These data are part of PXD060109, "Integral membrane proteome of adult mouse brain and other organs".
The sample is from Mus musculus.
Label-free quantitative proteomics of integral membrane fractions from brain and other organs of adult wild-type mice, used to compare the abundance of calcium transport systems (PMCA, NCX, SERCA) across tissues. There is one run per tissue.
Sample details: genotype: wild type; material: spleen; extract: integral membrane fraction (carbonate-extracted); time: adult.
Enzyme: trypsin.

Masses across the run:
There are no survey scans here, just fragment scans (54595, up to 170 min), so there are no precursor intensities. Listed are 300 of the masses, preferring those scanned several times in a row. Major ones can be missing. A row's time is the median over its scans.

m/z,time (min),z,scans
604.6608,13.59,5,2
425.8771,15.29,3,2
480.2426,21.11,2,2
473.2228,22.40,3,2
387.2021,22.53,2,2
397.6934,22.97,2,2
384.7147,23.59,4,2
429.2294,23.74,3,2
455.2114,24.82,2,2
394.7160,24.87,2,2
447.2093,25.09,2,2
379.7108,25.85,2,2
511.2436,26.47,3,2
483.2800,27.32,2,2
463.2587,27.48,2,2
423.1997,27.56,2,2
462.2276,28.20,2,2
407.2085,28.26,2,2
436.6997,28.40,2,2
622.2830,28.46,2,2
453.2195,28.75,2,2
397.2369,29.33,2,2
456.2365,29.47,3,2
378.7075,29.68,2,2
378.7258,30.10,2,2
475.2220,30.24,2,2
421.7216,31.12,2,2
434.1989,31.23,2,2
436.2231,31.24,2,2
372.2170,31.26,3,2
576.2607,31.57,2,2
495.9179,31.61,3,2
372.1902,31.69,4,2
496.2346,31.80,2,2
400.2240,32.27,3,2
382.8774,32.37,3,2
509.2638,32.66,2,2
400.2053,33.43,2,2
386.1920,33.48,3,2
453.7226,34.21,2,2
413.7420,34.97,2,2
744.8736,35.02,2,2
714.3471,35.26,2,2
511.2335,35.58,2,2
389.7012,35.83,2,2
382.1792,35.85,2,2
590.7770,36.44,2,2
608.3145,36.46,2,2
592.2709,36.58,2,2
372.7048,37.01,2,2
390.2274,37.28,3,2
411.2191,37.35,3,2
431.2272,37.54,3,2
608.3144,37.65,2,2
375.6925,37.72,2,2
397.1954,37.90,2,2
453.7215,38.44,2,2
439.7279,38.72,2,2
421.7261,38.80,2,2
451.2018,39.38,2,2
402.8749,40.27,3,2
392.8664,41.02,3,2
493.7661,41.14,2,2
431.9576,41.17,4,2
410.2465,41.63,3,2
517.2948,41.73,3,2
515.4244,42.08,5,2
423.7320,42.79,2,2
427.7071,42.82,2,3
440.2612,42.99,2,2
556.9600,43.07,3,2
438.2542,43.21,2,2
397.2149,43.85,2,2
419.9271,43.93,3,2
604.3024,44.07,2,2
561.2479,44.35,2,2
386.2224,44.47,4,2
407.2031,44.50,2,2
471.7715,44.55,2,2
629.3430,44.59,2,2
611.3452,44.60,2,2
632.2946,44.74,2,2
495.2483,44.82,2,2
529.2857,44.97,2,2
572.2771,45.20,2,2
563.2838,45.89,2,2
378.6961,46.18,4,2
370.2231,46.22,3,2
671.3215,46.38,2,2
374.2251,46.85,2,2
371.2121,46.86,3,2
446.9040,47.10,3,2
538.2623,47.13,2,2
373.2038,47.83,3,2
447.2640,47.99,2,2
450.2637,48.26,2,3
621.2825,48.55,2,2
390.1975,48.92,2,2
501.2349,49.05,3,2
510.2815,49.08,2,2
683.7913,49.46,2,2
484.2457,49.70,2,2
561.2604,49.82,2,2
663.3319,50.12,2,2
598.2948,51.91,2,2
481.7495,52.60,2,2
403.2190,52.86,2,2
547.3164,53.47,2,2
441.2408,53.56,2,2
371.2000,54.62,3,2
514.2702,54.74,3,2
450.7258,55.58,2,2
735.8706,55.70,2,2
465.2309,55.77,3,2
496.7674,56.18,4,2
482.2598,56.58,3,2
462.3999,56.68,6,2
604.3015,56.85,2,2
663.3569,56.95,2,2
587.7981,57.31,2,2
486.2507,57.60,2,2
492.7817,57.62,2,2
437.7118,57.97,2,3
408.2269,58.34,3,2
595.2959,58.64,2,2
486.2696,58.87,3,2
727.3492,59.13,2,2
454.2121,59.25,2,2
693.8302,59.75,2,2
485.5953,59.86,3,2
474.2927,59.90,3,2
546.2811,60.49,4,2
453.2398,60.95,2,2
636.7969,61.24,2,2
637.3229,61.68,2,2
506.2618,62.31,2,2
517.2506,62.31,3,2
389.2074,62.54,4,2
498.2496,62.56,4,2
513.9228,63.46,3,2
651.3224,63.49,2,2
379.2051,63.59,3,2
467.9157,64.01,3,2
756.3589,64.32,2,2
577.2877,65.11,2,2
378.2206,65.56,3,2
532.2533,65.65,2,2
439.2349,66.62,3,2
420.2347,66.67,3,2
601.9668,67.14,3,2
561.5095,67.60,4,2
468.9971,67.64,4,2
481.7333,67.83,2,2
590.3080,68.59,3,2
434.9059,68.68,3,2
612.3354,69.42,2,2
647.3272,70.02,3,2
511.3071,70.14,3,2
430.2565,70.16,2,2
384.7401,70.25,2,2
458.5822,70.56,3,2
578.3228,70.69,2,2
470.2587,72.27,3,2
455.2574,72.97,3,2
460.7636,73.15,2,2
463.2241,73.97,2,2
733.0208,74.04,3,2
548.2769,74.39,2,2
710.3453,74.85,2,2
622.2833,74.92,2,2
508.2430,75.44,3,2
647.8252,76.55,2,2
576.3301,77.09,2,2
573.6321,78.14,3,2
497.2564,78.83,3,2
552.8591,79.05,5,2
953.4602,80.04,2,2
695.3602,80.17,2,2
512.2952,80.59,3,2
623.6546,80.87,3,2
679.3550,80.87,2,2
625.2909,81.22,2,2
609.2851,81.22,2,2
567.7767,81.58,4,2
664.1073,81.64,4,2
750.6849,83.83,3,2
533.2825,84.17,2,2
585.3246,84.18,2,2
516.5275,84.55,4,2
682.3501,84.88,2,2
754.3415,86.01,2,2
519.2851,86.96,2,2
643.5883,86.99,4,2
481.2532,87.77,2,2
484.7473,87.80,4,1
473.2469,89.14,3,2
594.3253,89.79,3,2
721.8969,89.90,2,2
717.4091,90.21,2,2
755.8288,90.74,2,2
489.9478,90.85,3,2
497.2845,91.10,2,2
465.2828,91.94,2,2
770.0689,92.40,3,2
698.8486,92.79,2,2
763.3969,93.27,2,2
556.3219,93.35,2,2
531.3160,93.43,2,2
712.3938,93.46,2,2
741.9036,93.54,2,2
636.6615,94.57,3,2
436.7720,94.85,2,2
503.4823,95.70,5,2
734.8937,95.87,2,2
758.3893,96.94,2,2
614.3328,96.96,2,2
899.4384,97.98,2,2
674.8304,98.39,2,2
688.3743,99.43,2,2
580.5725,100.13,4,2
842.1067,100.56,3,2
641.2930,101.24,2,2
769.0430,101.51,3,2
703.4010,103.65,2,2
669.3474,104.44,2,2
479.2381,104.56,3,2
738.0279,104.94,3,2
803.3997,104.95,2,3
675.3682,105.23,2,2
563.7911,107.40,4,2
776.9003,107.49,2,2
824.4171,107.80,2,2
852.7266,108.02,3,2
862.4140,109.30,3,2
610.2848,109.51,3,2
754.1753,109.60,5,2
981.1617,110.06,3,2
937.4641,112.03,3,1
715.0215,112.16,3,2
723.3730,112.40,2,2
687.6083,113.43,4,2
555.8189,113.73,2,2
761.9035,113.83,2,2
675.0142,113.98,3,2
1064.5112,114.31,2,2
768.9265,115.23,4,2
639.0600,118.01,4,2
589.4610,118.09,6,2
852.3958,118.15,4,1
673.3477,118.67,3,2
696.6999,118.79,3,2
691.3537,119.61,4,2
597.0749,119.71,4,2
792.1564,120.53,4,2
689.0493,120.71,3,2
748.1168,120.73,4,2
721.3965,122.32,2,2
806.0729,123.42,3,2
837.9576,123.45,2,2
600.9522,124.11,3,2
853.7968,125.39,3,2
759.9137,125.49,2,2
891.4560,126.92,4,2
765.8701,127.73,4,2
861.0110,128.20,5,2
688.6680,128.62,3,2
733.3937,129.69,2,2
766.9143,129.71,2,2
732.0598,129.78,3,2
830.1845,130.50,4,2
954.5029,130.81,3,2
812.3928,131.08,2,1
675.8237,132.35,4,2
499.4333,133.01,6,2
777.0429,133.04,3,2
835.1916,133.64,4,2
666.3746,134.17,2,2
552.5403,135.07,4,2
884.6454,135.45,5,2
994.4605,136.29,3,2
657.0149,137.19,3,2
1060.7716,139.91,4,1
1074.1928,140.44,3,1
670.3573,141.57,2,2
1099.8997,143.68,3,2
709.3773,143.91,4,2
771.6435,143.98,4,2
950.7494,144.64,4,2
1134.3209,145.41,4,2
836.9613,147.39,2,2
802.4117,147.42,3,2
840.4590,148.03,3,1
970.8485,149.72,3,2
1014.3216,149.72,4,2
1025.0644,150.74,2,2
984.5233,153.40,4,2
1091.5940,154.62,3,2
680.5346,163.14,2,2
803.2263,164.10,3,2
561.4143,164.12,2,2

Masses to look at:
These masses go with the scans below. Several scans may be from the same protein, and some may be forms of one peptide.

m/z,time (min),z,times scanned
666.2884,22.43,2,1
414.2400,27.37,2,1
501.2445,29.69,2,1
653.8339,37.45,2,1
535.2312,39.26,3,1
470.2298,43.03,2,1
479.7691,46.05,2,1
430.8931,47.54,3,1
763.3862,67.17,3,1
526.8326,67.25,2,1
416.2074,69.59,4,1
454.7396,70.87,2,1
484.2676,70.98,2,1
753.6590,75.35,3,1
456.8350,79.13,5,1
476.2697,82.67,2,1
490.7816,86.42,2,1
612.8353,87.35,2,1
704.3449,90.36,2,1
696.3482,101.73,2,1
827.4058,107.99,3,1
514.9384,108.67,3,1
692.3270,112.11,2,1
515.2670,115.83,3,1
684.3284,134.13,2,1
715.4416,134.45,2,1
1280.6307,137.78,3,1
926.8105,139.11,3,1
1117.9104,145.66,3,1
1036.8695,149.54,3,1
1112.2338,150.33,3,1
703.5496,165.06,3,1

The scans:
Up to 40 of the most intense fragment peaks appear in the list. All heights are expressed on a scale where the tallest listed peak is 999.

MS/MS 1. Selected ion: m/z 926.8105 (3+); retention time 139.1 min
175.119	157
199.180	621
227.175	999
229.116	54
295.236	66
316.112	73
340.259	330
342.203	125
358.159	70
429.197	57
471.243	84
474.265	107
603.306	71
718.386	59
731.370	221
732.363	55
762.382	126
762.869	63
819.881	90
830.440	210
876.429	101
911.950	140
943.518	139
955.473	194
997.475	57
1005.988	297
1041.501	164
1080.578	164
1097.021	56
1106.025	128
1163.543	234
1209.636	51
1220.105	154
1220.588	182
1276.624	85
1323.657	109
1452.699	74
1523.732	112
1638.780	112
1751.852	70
Peptide candidates:
1. ILLLDEATSALDAENEHLVQEALDR - very strong
Labelled peaks: 175.119: y1; 199.180: a2; 227.175: b2; 229.116: int. LD; 316.112: int. DEA; 340.259: b3; 342.203: int. LLD; 358.159: int. LDE; 429.197: int. LDEA; 471.243: int. LLDE; 474.265: y4; 603.306: y5; 731.370: y6; 762.382: y13^2; 819.881: y14^2; 830.440: y7; 876.429: y15^2; 911.950: y16^2; 943.518: y8; 955.473: y17^2; 997.475: y18-NH3^2; 1005.988: y18^2; 1041.501: y19^2; 1080.578: y9; 1097.021: y20-H2O^2; 1106.025: y20^2; 1163.543: y21^2; 1209.636: y10; 1220.105: y22^2; 1276.624: y23^2; 1323.657: y11; 1452.699: y12; 1523.732: y13; 1638.780: y14; 1751.852: y15

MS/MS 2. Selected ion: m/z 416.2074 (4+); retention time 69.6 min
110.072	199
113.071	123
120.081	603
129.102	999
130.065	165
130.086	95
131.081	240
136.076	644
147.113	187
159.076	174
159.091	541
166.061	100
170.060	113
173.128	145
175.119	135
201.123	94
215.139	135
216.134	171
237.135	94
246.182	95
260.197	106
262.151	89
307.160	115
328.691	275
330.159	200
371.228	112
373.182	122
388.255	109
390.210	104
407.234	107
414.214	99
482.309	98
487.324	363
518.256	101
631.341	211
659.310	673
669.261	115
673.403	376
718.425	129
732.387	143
Peptide candidates:
1. YKYWFSKPGDQSR - strong
Labelled peaks: 120.081: imm F; 136.076: imm Y; 159.091: imm W; 175.119: y1; 262.151: y2; 330.159: y6^2; 373.182: y3-NH3; 390.210: y3; 659.310: y6

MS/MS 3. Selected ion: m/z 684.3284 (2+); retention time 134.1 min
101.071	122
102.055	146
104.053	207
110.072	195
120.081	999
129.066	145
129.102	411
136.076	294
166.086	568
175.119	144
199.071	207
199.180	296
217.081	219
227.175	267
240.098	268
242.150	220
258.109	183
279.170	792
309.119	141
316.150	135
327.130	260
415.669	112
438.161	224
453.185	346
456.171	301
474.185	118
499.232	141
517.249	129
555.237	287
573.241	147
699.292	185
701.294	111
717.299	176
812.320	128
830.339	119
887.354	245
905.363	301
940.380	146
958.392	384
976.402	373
Peptide candidates:
1. EQSEVGSMGALLF - very strong
Labelled peaks: 101.071: imm Q; 102.055: a1; 104.053: imm M; 120.081: imm F; 129.066: int. GA; 166.086: y1; 199.071: int. SE-H2O; 199.180: int. LL-CO; 217.081: int. SE; 227.175: int. LL; 240.098: b2-H2O; 242.150: int. GAL; 258.109: b2; 279.170: y2; 316.150: int. SEV; 327.130: b3-H2O; 456.171: b4-H2O; 474.185: b4; 555.237: b5-H2O; 573.241: b5; 699.292: b7-H2O; 717.299: b7; 830.339: b8-H2O; 887.354: b9-H2O; 905.363: b9; 958.392: b10-H2O; 976.402: b10

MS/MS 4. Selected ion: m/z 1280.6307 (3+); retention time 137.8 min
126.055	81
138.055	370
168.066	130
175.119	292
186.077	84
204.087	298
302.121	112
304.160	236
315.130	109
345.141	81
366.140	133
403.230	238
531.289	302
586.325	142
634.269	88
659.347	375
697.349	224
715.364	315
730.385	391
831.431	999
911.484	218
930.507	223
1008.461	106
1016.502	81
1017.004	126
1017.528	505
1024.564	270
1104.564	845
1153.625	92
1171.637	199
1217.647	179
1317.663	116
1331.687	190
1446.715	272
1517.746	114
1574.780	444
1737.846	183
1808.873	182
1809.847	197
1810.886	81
Peptide candidates:
1. IGTVSQEPVLFSC[Carbamidomethyl]SVAENIAYGADNLSSVTAQQVER - very strong
Labelled peaks: 175.119: y1; 304.160: y2; 315.130: int. AEN; 345.141: int. SQE; 403.230: y3; 531.289: y4; 586.325: b6; 659.347: y5; 697.349: b7-H2O; 715.364: b7; 730.385: y6; 831.431: y7; 911.484: b9; 930.507: y8; 1017.528: y9; 1024.564: b10; 1104.564: y10; 1153.625: b11-H2O; 1171.637: b11; 1217.647: y11; 1331.687: y12; 1446.715: y13; 1517.746: y14; 1574.780: y15; 1737.846: y16; 1808.873: y17

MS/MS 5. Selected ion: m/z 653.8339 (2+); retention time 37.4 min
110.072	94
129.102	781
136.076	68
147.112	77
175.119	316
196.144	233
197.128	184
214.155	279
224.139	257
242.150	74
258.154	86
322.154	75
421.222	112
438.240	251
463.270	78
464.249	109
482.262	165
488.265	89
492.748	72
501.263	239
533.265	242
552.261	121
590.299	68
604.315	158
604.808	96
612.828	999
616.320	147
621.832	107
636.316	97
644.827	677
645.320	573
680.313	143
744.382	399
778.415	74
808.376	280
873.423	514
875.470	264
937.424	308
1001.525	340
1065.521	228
Peptide candidates:
1. QLKEQQMVM[Oxidation]R - very strong
Labelled peaks: 175.119: y1; 214.155: a2; 224.139: b2-H2O; 242.150: b2; 258.154: y2-CH4SO; 322.154: y2; 421.222: y3; 482.262: b4-NH3; 488.265: y4-CH4SO; 501.263: y8-CH4SO^2; 533.265: y8^2; 552.261: y4; 616.320: y5-CH4SO; 621.832: p-CH4SO^2; 644.827: p-H2O^2; 645.320: p-NH3^2; 680.313: y5; 744.382: y6-CH4SO; 808.376: y6; 873.423: y7-CH4SO; 937.424: y7; 1001.525: y8-CH4SO; 1065.521: y8

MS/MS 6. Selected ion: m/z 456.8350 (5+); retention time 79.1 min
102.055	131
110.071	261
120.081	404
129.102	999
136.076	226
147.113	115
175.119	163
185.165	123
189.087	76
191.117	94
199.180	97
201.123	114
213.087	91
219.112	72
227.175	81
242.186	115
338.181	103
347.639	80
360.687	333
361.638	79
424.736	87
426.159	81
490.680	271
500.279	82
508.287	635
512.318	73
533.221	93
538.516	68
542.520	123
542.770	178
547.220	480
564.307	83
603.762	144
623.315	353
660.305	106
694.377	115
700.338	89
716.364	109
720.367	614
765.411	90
Peptide candidates:
1. IC[Carbamidomethyl]EHGTHEELLLKPN[Deamidated]GLYR - very strong
Labelled peaks: 102.055: imm E; 110.071: imm H; 136.076: imm Y; 175.119: y1; 199.180: int. LL-CO; 213.087: int. PN[Deamidated]; 227.175: int. LL; 242.186: int. LK; 338.181: y2; 360.687: y6^2; 424.736: y7^2; 508.287: y4; 547.220: b9^2; 603.762: b10^2; 623.315: y5; 660.305: b11^2; 720.367: y6

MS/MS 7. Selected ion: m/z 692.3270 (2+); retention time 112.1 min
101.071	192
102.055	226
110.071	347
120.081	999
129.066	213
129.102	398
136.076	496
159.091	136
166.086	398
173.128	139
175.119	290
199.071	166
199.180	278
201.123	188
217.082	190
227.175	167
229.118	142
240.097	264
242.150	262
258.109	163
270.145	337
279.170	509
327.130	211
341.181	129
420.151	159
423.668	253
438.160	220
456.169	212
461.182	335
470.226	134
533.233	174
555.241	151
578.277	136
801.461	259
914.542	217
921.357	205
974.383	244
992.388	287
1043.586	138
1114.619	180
Relative to scan 3, the neutral mass is about 16.00 Da heavier. Recurring here: scan 3's b2, y1 and y2. Moved by the same mass: scan 3's b9 to 921.357, b10 to 992.388.
Peptide candidates:
1. EQSEVGSM[Oxidation]GALLF - strong
Labelled peaks: 101.071: imm Q; 102.055: a1; 120.081: imm F; 166.086: y1; 240.097: b2-H2O; 242.150: int. GAL; 258.109: b2; 279.170: y2; 327.130: b3-H2O; 456.169: b4-H2O; 555.241: b5-H2O; 921.357: b9; 974.383: b10-H2O; 992.388: b10

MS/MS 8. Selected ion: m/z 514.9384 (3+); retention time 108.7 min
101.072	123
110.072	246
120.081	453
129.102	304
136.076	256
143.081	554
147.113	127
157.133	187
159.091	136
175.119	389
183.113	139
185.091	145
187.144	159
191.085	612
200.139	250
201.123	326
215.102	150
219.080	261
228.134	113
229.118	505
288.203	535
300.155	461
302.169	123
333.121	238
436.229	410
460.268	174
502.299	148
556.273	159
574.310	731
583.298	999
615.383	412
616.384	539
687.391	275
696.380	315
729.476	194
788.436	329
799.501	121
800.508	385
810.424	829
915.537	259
Peptide candidates:
1. SPSNGLAQTLNWVR - very strong
Labelled peaks: 101.072: imm Q; 159.091: imm W; 175.119: y1; 185.091: b2; 460.268: y3; 556.273: b6; 574.310: y4; 687.391: y5; 788.436: y6

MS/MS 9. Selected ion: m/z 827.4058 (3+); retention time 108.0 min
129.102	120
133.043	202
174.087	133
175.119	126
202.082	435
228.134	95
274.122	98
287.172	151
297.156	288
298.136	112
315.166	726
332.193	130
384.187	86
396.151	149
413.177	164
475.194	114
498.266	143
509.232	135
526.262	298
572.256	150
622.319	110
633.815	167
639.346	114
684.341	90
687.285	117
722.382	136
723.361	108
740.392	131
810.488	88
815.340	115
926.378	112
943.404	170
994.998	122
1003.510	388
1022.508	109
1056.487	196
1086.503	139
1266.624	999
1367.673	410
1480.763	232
Peptide candidates:
1. NSLC[Carbamidomethyl]PSGGNILTPLLQQDC[Carbamidomethyl]HQK - very strong
Labelled peaks: 129.102: y1-H2O; 133.043: imm C(cam); 174.087: a2; 202.082: b2; 228.134: int. NI; 274.122: int. LC[Carbamidomethyl]; 287.172: a3; 297.156: b3-H2O; 298.136: b3-NH3; 315.166: b3; 413.177: int. PSGGN; 475.194: b4; 526.262: int. PSGGNI; 572.256: b5; 633.815: y10^2; 684.341: y11^2; 687.285: y5; 815.340: y6; 926.378: y7-NH3; 943.404: y7; 994.998: y18-NH3^2; 1003.510: y18^2; 1056.487: y8; 1266.624: y10; 1367.673: y11; 1480.763: y12

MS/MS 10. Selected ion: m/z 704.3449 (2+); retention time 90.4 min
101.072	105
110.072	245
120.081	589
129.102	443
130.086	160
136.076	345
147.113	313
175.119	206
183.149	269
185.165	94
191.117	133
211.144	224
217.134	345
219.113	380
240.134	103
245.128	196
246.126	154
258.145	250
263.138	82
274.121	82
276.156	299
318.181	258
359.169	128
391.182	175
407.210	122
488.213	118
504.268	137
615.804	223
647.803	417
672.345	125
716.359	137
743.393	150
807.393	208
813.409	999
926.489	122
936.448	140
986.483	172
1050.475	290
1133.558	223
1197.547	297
Peptide candidates:
1. LPFNEGM[Oxidation]VLDEK - very strong
Labelled peaks: 120.081: imm F; 129.102: y1-H2O; 130.086: y1-NH3; 147.113: y1; 183.149: a2; 211.144: b2; 258.145: y2-H2O; 276.156: y2; 359.169: int. PFN; 391.182: y3; 488.213: int. PFNE; 504.268: y4; 615.804: y11-CH4SO^2; 647.803: y11^2; 672.345: p-CH4SO^2; 743.393: y7-CH4SO; 807.393: y7; 986.483: y9-CH4SO; 1050.475: y9; 1197.547: y10

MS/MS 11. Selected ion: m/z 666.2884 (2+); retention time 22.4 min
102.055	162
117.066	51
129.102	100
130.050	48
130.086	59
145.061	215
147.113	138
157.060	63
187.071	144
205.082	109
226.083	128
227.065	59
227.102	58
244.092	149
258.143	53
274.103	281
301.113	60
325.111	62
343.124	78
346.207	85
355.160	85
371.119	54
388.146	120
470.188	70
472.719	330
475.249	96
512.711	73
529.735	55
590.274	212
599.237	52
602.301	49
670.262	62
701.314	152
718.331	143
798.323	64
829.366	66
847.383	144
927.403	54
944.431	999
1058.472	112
Peptide candidates:
1. SGENPEQDEAQK - very strong
Labelled peaks: 102.055: imm E; 117.066: a2; 129.102: y1-H2O; 130.086: y1-NH3; 145.061: b2; 147.113: y1; 187.071: int. GE; 226.083: int. EN-H2O; 227.102: int. PE; 244.092: int. EN; 258.143: y2-NH3; 274.103: b3; 301.113: int. GEN; 346.207: y3; 355.160: int. PEQ; 371.119: b4-NH3; 388.146: b4; 470.188: int. ENPE; 472.719: y8^2; 475.249: y4; 529.735: y9^2; 590.274: y5; 670.262: int. PEQDEA; 701.314: y6-NH3; 718.331: y6; 829.366: y7-H2O; 847.383: y7; 927.403: y8-NH3; 944.431: y8; 1058.472: y9

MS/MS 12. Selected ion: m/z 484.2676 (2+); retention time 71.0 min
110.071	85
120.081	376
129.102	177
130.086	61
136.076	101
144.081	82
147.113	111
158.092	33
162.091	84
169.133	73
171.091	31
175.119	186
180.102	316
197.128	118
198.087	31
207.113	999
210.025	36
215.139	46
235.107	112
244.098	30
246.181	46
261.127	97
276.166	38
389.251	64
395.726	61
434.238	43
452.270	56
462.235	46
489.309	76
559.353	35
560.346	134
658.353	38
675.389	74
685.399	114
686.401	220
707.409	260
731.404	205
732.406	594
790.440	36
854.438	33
Peptide candidates:
1. LM[Oxidation]FASGVVK - very strong
Labelled peaks: 120.081: imm F; 129.102: y1-H2O; 130.086: y1-NH3; 147.113: y1; 197.128: b2-CH4SO; 246.181: y2; 261.127: b2; 452.270: p-CH4SO^2; 489.309: y5; 560.346: y6; 658.353: b7-CH4SO; 707.409: y7; 790.440: y8-CH4SO; 854.438: y8

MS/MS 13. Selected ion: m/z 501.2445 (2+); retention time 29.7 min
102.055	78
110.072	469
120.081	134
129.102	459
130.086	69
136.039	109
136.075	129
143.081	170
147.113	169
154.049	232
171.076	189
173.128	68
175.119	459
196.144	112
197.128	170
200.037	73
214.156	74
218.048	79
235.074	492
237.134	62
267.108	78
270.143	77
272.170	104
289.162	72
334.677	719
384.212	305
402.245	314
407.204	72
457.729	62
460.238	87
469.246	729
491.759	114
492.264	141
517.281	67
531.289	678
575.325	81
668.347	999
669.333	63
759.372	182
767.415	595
Peptide candidates:
1. SM[Oxidation]VHELNR - very strong
Labelled peaks: 102.055: imm E; 110.072: imm H; 171.076: b2-CH4SO; 175.119: y1; 235.074: b2; 237.134: int. VH; 267.108: int. HE; 270.143: b3-CH4SO; 289.162: y2; 334.677: y5^2; 384.212: y6^2; 402.245: y3; 407.204: b4-CH4SO; 457.729: y7^2; 469.246: p-CH4SO^2; 531.289: y4; 668.347: y5; 767.415: y6

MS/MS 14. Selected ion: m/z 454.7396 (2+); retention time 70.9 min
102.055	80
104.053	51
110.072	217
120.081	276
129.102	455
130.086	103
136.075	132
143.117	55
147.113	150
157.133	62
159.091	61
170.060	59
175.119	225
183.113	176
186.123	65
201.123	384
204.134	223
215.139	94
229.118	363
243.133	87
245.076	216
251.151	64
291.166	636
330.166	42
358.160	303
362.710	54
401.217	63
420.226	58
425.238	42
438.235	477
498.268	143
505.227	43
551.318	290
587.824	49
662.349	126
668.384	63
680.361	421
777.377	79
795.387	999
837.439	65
Peptide candidates:
1. IDELFSGK - very strong
Labelled peaks: 102.055: imm E; 120.081: imm F; 129.102: y1-H2O; 130.086: y1-NH3; 147.113: y1; 186.123: y2-H2O; 201.123: a2; 204.134: y2; 215.139: int. EL-CO; 229.118: b2; 243.133: int. EL; 245.076: int. DE; 291.166: y3; 330.166: a3; 358.160: b3; 420.226: y4-H2O; 438.235: y4; 505.227: int. DELF; 551.318: y5; 662.349: y6-H2O; 680.361: y6; 777.377: y7-H2O; 795.387: y7

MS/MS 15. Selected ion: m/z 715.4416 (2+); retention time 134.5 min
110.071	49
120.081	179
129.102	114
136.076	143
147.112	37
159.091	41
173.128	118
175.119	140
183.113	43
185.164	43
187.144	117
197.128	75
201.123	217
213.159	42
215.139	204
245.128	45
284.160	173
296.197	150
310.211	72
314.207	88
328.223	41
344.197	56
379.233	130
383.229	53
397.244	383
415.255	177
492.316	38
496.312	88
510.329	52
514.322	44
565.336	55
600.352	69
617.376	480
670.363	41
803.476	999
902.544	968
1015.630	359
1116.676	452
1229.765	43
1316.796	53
Peptide candidates:
1. ISITLVSVPFVVR - very strong
Labelled peaks: 120.081: imm F; 173.128: a2; 175.119: y1; 183.113: b2-H2O; 185.164: int. LV-CO; 187.144: int. IT-CO; 197.128: int. VP; 201.123: b2; 213.159: int. LV; 215.139: int. IT; 245.128: int. PF; 284.160: int. SVP; 296.197: b3-H2O; 310.211: int. ITL-H2O; 314.207: b3; 328.223: int. ITL; 344.197: int. VPF; 383.229: int. VSVP; 397.244: b4-H2O; 415.255: b4; 510.329: b5-H2O; 600.352: y5-NH3; 617.376: y5; 803.476: y7; 902.544: y8; 1015.630: y9; 1116.676: y10; 1229.765: y11; 1316.796: y12

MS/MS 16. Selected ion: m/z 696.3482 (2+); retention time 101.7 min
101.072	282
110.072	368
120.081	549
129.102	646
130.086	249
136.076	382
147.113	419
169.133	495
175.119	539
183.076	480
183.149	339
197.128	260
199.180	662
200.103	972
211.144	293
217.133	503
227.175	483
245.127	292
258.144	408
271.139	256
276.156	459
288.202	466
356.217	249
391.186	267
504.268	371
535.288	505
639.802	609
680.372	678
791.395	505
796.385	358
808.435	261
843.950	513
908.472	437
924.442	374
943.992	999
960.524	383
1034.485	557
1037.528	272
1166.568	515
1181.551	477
Against scan 10, this peptide measures about 15.99 Da lighter. The peaks in common include that scan's b2, y1, y2, y3 and y4. Shifted by that mass, divided by the ion's charge: that scan's y7 to 791.395, y9 to 1034.485, y10 to 1181.551, y11^2 to 639.802.
Peptide candidates:
1. LPFNEGMVLDEK - very strong
Labelled peaks: 120.081: imm F; 129.102: y1-H2O; 130.086: y1-NH3; 147.113: y1; 183.149: a2; 211.144: b2; 258.144: y2-H2O; 276.156: y2; 391.186: y3; 504.268: y4; 639.802: y11^2; 791.395: y7; 1034.485: y9; 1181.551: y10

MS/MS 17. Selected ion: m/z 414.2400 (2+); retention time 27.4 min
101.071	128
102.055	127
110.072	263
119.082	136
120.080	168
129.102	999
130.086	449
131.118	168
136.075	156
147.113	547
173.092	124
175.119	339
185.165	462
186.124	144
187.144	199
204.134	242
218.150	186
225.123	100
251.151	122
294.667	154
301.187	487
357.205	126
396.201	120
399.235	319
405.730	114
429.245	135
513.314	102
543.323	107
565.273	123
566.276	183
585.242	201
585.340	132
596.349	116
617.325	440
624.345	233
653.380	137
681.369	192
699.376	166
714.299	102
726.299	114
Peptide candidates:
1. [Formyl]-TLRPQGK - moderate
2. T[Formyl]LRPQGK - very weak
The fragments leave the site open.
Labelled peaks under the best match: 101.071: imm Q; 102.055: a1; 129.102: y1-H2O; 130.086: y1-NH3; 147.113: y1; 186.124: y2-H2O; 204.134: y2; 225.123: b2-H2O; 399.235: b3; 405.730: p-NH3^2; 429.245: y4; 585.340: y5; 596.349: a5; 624.345: b5; 681.369: b6

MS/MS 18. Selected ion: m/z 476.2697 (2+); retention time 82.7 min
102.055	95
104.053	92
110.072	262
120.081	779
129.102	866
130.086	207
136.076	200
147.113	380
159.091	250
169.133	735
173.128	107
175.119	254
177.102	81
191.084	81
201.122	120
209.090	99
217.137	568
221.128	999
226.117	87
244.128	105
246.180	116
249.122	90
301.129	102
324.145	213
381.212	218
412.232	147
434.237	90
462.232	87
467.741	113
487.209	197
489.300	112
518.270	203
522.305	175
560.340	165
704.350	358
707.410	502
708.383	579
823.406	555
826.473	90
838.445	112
Against scan 12, the neutral mass is about 16.00 Da lighter. Shared peaks include scan 12's y1, y2, y5, y6 and y7. Moved by the same mass: scan 12's y8 to 838.445.
Peptide candidates:
1. LMFASGVVK - very strong
Labelled peaks: 104.053: imm M; 120.081: imm F; 129.102: y1-H2O; 130.086: y1-NH3; 147.113: y1; 217.137: a2; 226.117: int. SGV-H2O; 244.128: int. SGV; 246.180: y2; 489.300: y5; 560.340: y6; 707.410: y7; 838.445: y8

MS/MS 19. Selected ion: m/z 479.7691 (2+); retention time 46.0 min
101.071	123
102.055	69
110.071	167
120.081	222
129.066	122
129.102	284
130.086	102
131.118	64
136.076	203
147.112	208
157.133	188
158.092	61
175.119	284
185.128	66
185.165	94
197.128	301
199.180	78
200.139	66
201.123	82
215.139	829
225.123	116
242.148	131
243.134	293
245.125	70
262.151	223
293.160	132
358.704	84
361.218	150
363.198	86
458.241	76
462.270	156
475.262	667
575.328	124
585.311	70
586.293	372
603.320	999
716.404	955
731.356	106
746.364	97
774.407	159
Peptide candidates:
1. EIIQNVSR - very strong
Labelled peaks: 101.071: imm Q; 102.055: a1; 158.092: y1-NH3; 175.119: y1; 215.139: a2; 225.123: b2-H2O; 242.148: int. IQ; 243.134: b2; 245.125: y2-NH3; 262.151: y2; 293.160: y5-H2O^2; 358.704: y6^2; 361.218: y3; 475.262: y4; 585.311: y5-H2O; 586.293: y5-NH3; 603.320: y5; 716.404: y6

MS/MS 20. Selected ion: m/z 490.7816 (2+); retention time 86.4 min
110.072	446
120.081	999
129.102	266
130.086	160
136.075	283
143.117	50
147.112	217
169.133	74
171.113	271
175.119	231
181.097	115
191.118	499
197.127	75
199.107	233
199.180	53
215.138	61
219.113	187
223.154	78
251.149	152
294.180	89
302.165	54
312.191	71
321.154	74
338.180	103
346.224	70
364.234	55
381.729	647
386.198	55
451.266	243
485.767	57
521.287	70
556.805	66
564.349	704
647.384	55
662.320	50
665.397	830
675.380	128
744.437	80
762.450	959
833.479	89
Peptide candidates:
1. FAPTLIYR - very strong
Labelled peaks: 120.081: imm F; 136.075: imm Y; 171.113: int. PT-CO; 175.119: y1; 181.097: int. PT-H2O; 191.118: a2; 197.127: int. TL-H2O; 199.107: int. PT; 215.138: int. TL; 219.113: b2; 294.180: int. PTL-H2O; 312.191: int. PTL; 321.154: y2-NH3; 338.180: y2; 381.729: y6^2; 451.266: y3; 564.349: y4; 647.384: y5-H2O; 665.397: y5; 744.437: y6-H2O; 762.450: y6

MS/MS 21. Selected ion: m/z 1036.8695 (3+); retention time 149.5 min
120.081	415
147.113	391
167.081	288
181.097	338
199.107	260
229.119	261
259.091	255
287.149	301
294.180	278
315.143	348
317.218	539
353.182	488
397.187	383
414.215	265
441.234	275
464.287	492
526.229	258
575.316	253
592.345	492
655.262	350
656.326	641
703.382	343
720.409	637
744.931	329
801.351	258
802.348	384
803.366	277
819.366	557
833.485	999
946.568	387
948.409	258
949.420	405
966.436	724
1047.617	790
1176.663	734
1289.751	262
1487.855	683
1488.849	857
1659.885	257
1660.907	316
Peptide candidates:
1. QWVEEFFPSVSLGDPTLETLLQQFGLK - very strong
Labelled peaks: 120.081: imm F; 147.113: y1; 181.097: int. PT-H2O; 199.107: int. PT; 229.119: int. VE; 259.091: int. EE; 287.149: a2; 315.143: b2; 317.218: y3; 397.187: b3-NH3; 414.215: b3; 441.234: int. PTLE; 464.287: y4; 526.229: b4-NH3; 575.316: y5-NH3; 592.345: y5; 703.382: y6-NH3; 720.409: y6; 801.351: b6-H2O; 802.348: b6-NH3; 819.366: b6; 833.485: y7; 946.568: y8; 949.420: b7-NH3; 966.436: b7; 1047.617: y9; 1176.663: y10; 1289.751: y11; 1487.855: y13; 1488.849: y13 isotope; 1659.885: y15

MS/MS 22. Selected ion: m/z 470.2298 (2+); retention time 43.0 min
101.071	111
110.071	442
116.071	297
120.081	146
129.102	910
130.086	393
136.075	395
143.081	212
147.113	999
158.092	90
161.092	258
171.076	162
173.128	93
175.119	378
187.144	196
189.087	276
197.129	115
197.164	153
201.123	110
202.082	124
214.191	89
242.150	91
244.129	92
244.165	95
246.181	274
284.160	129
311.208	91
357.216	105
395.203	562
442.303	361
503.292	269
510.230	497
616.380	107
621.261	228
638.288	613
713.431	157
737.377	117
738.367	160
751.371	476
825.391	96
Peptide candidates:
1. STLQDYGR - very strong
Labelled peaks: 101.071: imm Q; 136.075: imm Y; 158.092: y1-NH3; 161.092: a2; 171.076: b2-H2O; 175.119: y1; 189.087: b2; 284.160: b3-H2O; 395.203: y3; 510.230: y4; 621.261: y5-NH3; 638.288: y5; 751.371: y6

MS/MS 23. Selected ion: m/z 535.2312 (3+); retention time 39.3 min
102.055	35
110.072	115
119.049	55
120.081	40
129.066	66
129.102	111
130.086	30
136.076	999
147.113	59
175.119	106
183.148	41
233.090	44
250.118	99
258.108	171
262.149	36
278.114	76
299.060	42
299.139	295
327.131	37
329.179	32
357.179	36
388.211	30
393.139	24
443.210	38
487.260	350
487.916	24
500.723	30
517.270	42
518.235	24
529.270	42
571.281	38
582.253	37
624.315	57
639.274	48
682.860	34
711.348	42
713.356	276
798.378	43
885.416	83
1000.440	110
Peptide candidates:
1. YYNYDSSSHPQSR - very strong
Labelled peaks: 110.072: imm H; 136.076: imm Y; 175.119: y1; 250.118: int. YN-CO; 262.149: y2; 278.114: int. YN; 299.139: a2; 327.131: b2; 393.139: int. NYD; 443.210: y8^2; 487.260: y4; 500.723: y9^2; 582.253: y10^2; 624.315: y5; 639.274: y11^2; 711.348: y6; 798.378: y7; 885.416: y8; 1000.440: y9

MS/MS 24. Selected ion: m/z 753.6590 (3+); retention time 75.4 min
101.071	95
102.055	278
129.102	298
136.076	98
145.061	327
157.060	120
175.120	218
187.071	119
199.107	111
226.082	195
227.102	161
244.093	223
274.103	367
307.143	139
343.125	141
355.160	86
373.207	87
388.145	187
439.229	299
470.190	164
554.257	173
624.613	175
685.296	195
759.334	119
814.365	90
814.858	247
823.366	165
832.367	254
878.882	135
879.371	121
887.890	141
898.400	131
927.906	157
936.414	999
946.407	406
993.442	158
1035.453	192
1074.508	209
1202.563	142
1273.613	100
Against scan 11, the neutral mass is about 927.39 Da heavier. Recurring here: that scan's b2, b3 and b4. Shifted by that mass, divided by the ion's charge: that scan's y1 to 1074.508 (y8 here), y3 to 1273.613 (y10 here), y8^2 to 936.414 (y15^2 here), y9^2 to 993.442 (y16^2 here).
Peptide candidates:
1. SGENPEQDEAQKNFMDTYR - very strong
Labelled peaks: 101.071: imm Q; 102.055: imm E; 136.076: imm Y; 145.061: b2; 175.120: y1; 187.071: int. GE; 199.107: int. PE-CO; 226.082: int. EN-H2O; 227.102: int. PE; 244.093: int. EN; 274.103: b3; 355.160: int. PEQ; 388.145: b4; 439.229: y3; 470.190: int. ENPE; 554.257: y4; 685.296: y5; 759.334: y12^2; 814.858: y13-NH3^2; 823.366: y13^2; 832.367: y6; 878.882: y14-H2O^2; 879.371: y14-NH3^2; 887.890: y14^2; 927.906: y15-NH3^2; 936.414: y15^2; 946.407: y7; 993.442: y16^2; 1074.508: y8; 1202.563: y9; 1273.613: y10

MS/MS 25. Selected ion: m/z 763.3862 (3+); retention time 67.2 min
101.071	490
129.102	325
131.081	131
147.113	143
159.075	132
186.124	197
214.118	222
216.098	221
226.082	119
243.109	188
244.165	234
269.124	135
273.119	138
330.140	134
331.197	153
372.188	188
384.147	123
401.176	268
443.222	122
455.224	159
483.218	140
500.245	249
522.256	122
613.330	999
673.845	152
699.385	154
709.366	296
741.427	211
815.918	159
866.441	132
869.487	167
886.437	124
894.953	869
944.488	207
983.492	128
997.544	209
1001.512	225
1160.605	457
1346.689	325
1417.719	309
Peptide candidates:
1. ASQNVGTNVAWYQQKPGQSPK - very strong
Labelled peaks: 101.071: imm Q; 129.102: y1-H2O; 131.081: a2; 147.113: y1; 159.075: b2; 186.124: int. NV-CO; 214.118: int. NV; 216.098: int. SQ; 243.109: int. QN; 244.165: y2; 269.124: b3-H2O; 273.119: int. GTN; 330.140: int. SQN; 331.197: y3; 372.188: int. NVGT; 384.147: b4-NH3; 401.176: b4; 483.218: b5-NH3; 500.245: b5; 613.330: y6; 673.845: y11^2; 709.366: y12^2; 741.427: y7; 815.918: y14^2; 866.441: y15^2; 869.487: y8; 886.437: y16-NH3^2; 894.953: y16^2; 944.488: y17^2; 997.544: y9; 1001.512: y18^2; 1160.605: y10; 1346.689: y11; 1417.719: y12

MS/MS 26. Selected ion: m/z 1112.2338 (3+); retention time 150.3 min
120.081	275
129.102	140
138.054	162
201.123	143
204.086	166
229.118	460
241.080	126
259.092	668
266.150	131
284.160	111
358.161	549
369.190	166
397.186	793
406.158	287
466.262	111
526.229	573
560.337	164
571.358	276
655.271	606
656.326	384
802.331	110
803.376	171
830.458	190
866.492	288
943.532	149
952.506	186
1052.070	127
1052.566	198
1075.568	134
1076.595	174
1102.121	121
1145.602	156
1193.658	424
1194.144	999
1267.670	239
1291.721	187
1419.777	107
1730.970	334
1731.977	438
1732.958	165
Peptide candidates:
1. [Gln->pyro-Glu]-QWVEEFFPSVSLGDPTLETLLQQFGLKDK - strong
Labelled peaks: 120.081: imm F; 129.102: y1-H2O; 266.150: int. PSV-H2O; 284.160: int. PSV; 358.161: int. VEE; 369.190: a3; 397.186: b3; 406.158: int. EEF; 526.229: b4; 560.337: y5; 655.271: b5; 802.331: b6; 1052.070: y19^2; 1052.566: y19^2 isotope; 1076.595: y9; 1193.658: y22^2; 1419.777: y12; 1730.970: y15; 1731.977: y15 isotope

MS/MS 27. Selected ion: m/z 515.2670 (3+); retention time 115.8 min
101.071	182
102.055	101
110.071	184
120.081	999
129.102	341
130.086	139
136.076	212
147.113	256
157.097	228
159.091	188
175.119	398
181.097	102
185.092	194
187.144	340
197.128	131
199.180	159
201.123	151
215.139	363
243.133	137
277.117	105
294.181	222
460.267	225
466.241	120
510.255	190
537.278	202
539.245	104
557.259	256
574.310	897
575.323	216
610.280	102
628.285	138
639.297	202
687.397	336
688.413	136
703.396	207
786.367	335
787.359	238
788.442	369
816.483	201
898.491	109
Compared with scan 8, the neutral mass is about 0.99 Da heavier. Shared peaks include scan 8's b2, y1, y3, y4, y5 and y6. Shifted by that mass: that scan's b6 to 557.259.
Peptide candidates:
1. SPSN[Deamidated]GLAQTLNWVR - strong
Labelled peaks: 101.071: imm Q; 157.097: a2; 159.091: imm W; 175.119: y1; 185.092: b2; 460.267: y3; 539.245: b6-H2O; 557.259: b6; 574.310: y4; 610.280: b7-H2O; 628.285: b7; 687.397: y5; 788.442: y6; 898.491: y7-H2O

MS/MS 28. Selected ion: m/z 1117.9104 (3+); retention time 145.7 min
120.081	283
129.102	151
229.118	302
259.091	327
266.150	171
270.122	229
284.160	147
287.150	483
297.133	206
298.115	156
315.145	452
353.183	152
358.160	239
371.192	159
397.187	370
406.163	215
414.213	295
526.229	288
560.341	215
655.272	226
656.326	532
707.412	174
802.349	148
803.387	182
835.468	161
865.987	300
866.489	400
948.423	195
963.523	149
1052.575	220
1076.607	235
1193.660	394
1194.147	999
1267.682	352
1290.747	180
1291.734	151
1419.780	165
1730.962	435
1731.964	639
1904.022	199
Relative to scan 26, this peptide measures about 17.03 Da heavier. Recurring here: scan 26's y5, y9, y12, y15 and y22^2. Shifted by that mass: that scan's b3 to 414.213.
Peptide candidates:
1. QWVEEFFPSVSLGDPTLETLLQQFGLKDK - strong
Labelled peaks: 120.081: imm F; 129.102: y1-H2O; 229.118: int. VE; 259.091: int. EE; 266.150: int. PSV-H2O; 284.160: int. PSV; 287.150: a2; 297.133: b2-H2O; 298.115: b2-NH3; 315.145: b2; 358.160: int. VEE; 371.192: int. PSVS; 397.187: b3-NH3; 406.163: int. EEF; 414.213: b3; 526.229: b4-NH3; 560.341: y5; 655.272: b5-NH3; 707.412: y6; 802.349: b6-NH3; 835.468: y7; 865.987: y15^2; 866.489: y15^2 isotope; 948.423: b7-H2O; 963.523: y8; 1076.607: y9; 1193.660: y22^2; 1290.747: y11; 1419.780: y12; 1730.962: y15; 1731.964: y15 isotope

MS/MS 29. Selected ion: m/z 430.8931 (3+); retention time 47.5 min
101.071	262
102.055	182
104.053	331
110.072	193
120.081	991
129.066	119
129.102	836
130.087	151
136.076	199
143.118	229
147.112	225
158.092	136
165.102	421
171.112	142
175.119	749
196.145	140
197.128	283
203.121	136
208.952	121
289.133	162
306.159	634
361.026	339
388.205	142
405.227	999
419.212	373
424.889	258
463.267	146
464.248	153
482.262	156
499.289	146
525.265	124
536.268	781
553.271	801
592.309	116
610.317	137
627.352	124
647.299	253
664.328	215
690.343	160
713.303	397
Relative to scan 5, the neutral mass is about 16.00 Da lighter. The peaks in common include scan 5's y1. Moved by the same mass, divided by the ion's charge: scan 5's y2 to 306.159, y3 to 405.227, y4 to 536.268, y5 to 664.328, y8^2 to 525.265.
Peptide candidates:
1. QLKEQQMVMR - very strong
Labelled peaks: 101.071: a1; 102.055: imm E; 104.053: imm M; 158.092: y1-NH3; 175.119: y1; 203.121: y3^2; 289.133: y2-NH3; 306.159: y2; 388.205: y3-NH3; 405.227: y3; 424.889: p-H2O^3; 482.262: b4-NH3; 499.289: b4; 525.265: y8^2; 536.268: y4; 610.317: b5-NH3; 627.352: b5; 647.299: y5-NH3; 664.328: y5

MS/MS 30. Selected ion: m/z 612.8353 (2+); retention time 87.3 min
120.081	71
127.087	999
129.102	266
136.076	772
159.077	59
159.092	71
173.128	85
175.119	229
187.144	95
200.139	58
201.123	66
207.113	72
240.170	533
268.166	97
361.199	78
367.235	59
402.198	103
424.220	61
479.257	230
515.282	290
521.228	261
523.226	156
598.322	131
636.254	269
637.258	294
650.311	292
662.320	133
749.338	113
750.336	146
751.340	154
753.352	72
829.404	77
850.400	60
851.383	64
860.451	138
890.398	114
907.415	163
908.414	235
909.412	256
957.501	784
Peptide candidates: no reliable match
Several fragments fit a peptide of similar m/z: KGTDIM[Oxidation]YTGTLDC[Carbamidomethyl]WR, charge 3, m/z 611.61; its peaks: 175.119: y1; 361.199: y2; 402.198: b4; 515.282: b5; 521.228: y3; 636.254: y4; 662.320: b6; 749.338: y5; 907.415: y7

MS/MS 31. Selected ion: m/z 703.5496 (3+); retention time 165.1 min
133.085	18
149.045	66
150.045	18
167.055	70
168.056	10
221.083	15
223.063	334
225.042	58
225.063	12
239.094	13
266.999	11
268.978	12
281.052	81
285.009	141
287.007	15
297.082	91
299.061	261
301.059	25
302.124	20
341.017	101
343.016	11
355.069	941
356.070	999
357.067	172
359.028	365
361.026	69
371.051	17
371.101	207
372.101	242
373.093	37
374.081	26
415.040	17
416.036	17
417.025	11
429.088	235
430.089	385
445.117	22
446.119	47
Peptide candidates: unknown

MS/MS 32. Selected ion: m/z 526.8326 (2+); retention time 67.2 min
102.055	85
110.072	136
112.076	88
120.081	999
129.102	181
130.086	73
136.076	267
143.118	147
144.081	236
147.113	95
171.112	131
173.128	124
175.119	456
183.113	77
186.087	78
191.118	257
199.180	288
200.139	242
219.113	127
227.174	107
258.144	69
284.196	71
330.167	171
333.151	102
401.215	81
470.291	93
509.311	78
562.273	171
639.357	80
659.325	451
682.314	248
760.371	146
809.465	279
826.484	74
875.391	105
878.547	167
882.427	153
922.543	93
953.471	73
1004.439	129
Peptide candidates:
1. LLGLVRPER - very strong
Labelled peaks: 102.055: imm E; 175.119: y1; 199.180: a2; 227.174: b2; 284.196: b3; 401.215: y3; 470.291: y8^2; 639.357: y5-NH3; 809.465: y7-NH3; 826.484: y7; 878.547: b8; 922.543: y8-NH3

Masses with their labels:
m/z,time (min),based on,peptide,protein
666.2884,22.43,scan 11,SGENPEQDEAQK,Soat1
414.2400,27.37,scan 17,[Formyl]-TLRPQGK (site uncertain),Lmf2
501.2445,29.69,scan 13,SM[Oxidation]VHELNR,Sec61a1 (or a close relative)
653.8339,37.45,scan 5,QLKEQQMVM[Oxidation]R,Sec61a1 (or a close relative)
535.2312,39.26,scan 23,YYNYDSSSHPQSR,Gba2
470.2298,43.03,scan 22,STLQDYGR,Gba2
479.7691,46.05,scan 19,EIIQNVSR,Irgm2
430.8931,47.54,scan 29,QLKEQQMVMR,Sec61a1 (or a close relative)
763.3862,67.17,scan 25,ASQNVGTNVAWYQQKPGQSPK,Igkv6-15
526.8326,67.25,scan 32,LLGLVRPER,Abcb10
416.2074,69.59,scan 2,YKYWFSKPGDQSR,Lmf2
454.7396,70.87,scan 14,IDELFSGK,Cd81
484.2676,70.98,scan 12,LM[Oxidation]FASGVVK,Lmf2
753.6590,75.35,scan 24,SGENPEQDEAQKNFMDTYR,Soat1
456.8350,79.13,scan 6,IC[Carbamidomethyl]EHGTHEELLLKPN[Deamidated]GLYR,Abcb10
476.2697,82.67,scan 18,LMFASGVVK,Lmf2
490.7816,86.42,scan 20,FAPTLIYR,Soat1
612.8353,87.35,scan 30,unlabelled,-
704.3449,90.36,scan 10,LPFNEGM[Oxidation]VLDEK,Abcb10
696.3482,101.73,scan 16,LPFNEGMVLDEK,Abcb10
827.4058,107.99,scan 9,NSLC[Carbamidomethyl]PSGGNILTPLLQQDC[Carbamidomethyl]HQK,Cd81
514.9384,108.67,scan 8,SPSNGLAQTLNWVR,Lmf2
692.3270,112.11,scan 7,EQSEVGSM[Oxidation]GALLF,Sec61a1
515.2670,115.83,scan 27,SPSN[Deamidated]GLAQTLNWVR,Lmf2
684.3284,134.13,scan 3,EQSEVGSMGALLF,Sec61a1
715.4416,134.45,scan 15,ISITLVSVPFVVR,Fam210b
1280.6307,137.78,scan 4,IGTVSQEPVLFSC[Carbamidomethyl]SVAENIAYGADNLSSVTAQQVER,Abcb10
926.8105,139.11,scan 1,ILLLDEATSALDAENEHLVQEALDR,Abcb10
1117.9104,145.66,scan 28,QWVEEFFPSVSLGDPTLETLLQQFGLKDK,Lmf2
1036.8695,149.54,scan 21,QWVEEFFPSVSLGDPTLETLLQQFGLK,Lmf2
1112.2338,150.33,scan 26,[Gln->pyro-Glu]-QWVEEFFPSVSLGDPTLETLLQQFGLKDK,Lmf2
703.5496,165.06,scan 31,unlabelled,-

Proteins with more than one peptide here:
- Scans 1, 4, 6, 10, 16 and 32: 5 peptides of ATP-binding cassette sub-family B member 10, mitochondrial (Abcb10, Q9JI39). These scans cover residues 125-133, 440-451, 535-570, 619-643 and 674-692 of its 715 residues.
- Scans 2, 8, 12, 17, 18, 21, 26, 27 and 28: 6 peptides of Lipase maturation factor 2 (Lmf2, Q8C3X8). These scans cover residues 45-51, 177-185, 561-573, 578-606 and 613-626 of its 702 residues.
- Scans 3, 5, 7, 13 and 29: 3 peptides of Protein transport protein Sec61 subunit alpha isoform 1 (Sec61a1, P61620). These scans cover residues 393-402, 408-415 and 464-476 of its 476 residues. 2 of the peptides could also come from a close relative.
- Scans 9 and 14: 2 peptides of CD81 antigen (Cd81, P35762). These scans cover residues 172-201 of its 236 residues.
- Scans 11, 20 and 24: 3 peptides of Sterol O-acyltransferase 1 (Soat1, Q61263). These scans cover residues 10-28 and 292-299 of its 540 residues.
- Scans 22 and 23: 2 peptides of Non-lysosomal glucosylceramidase (Gba2, Q69ZF3). These scans cover residues 506-513 and 726-738 of its 918 residues.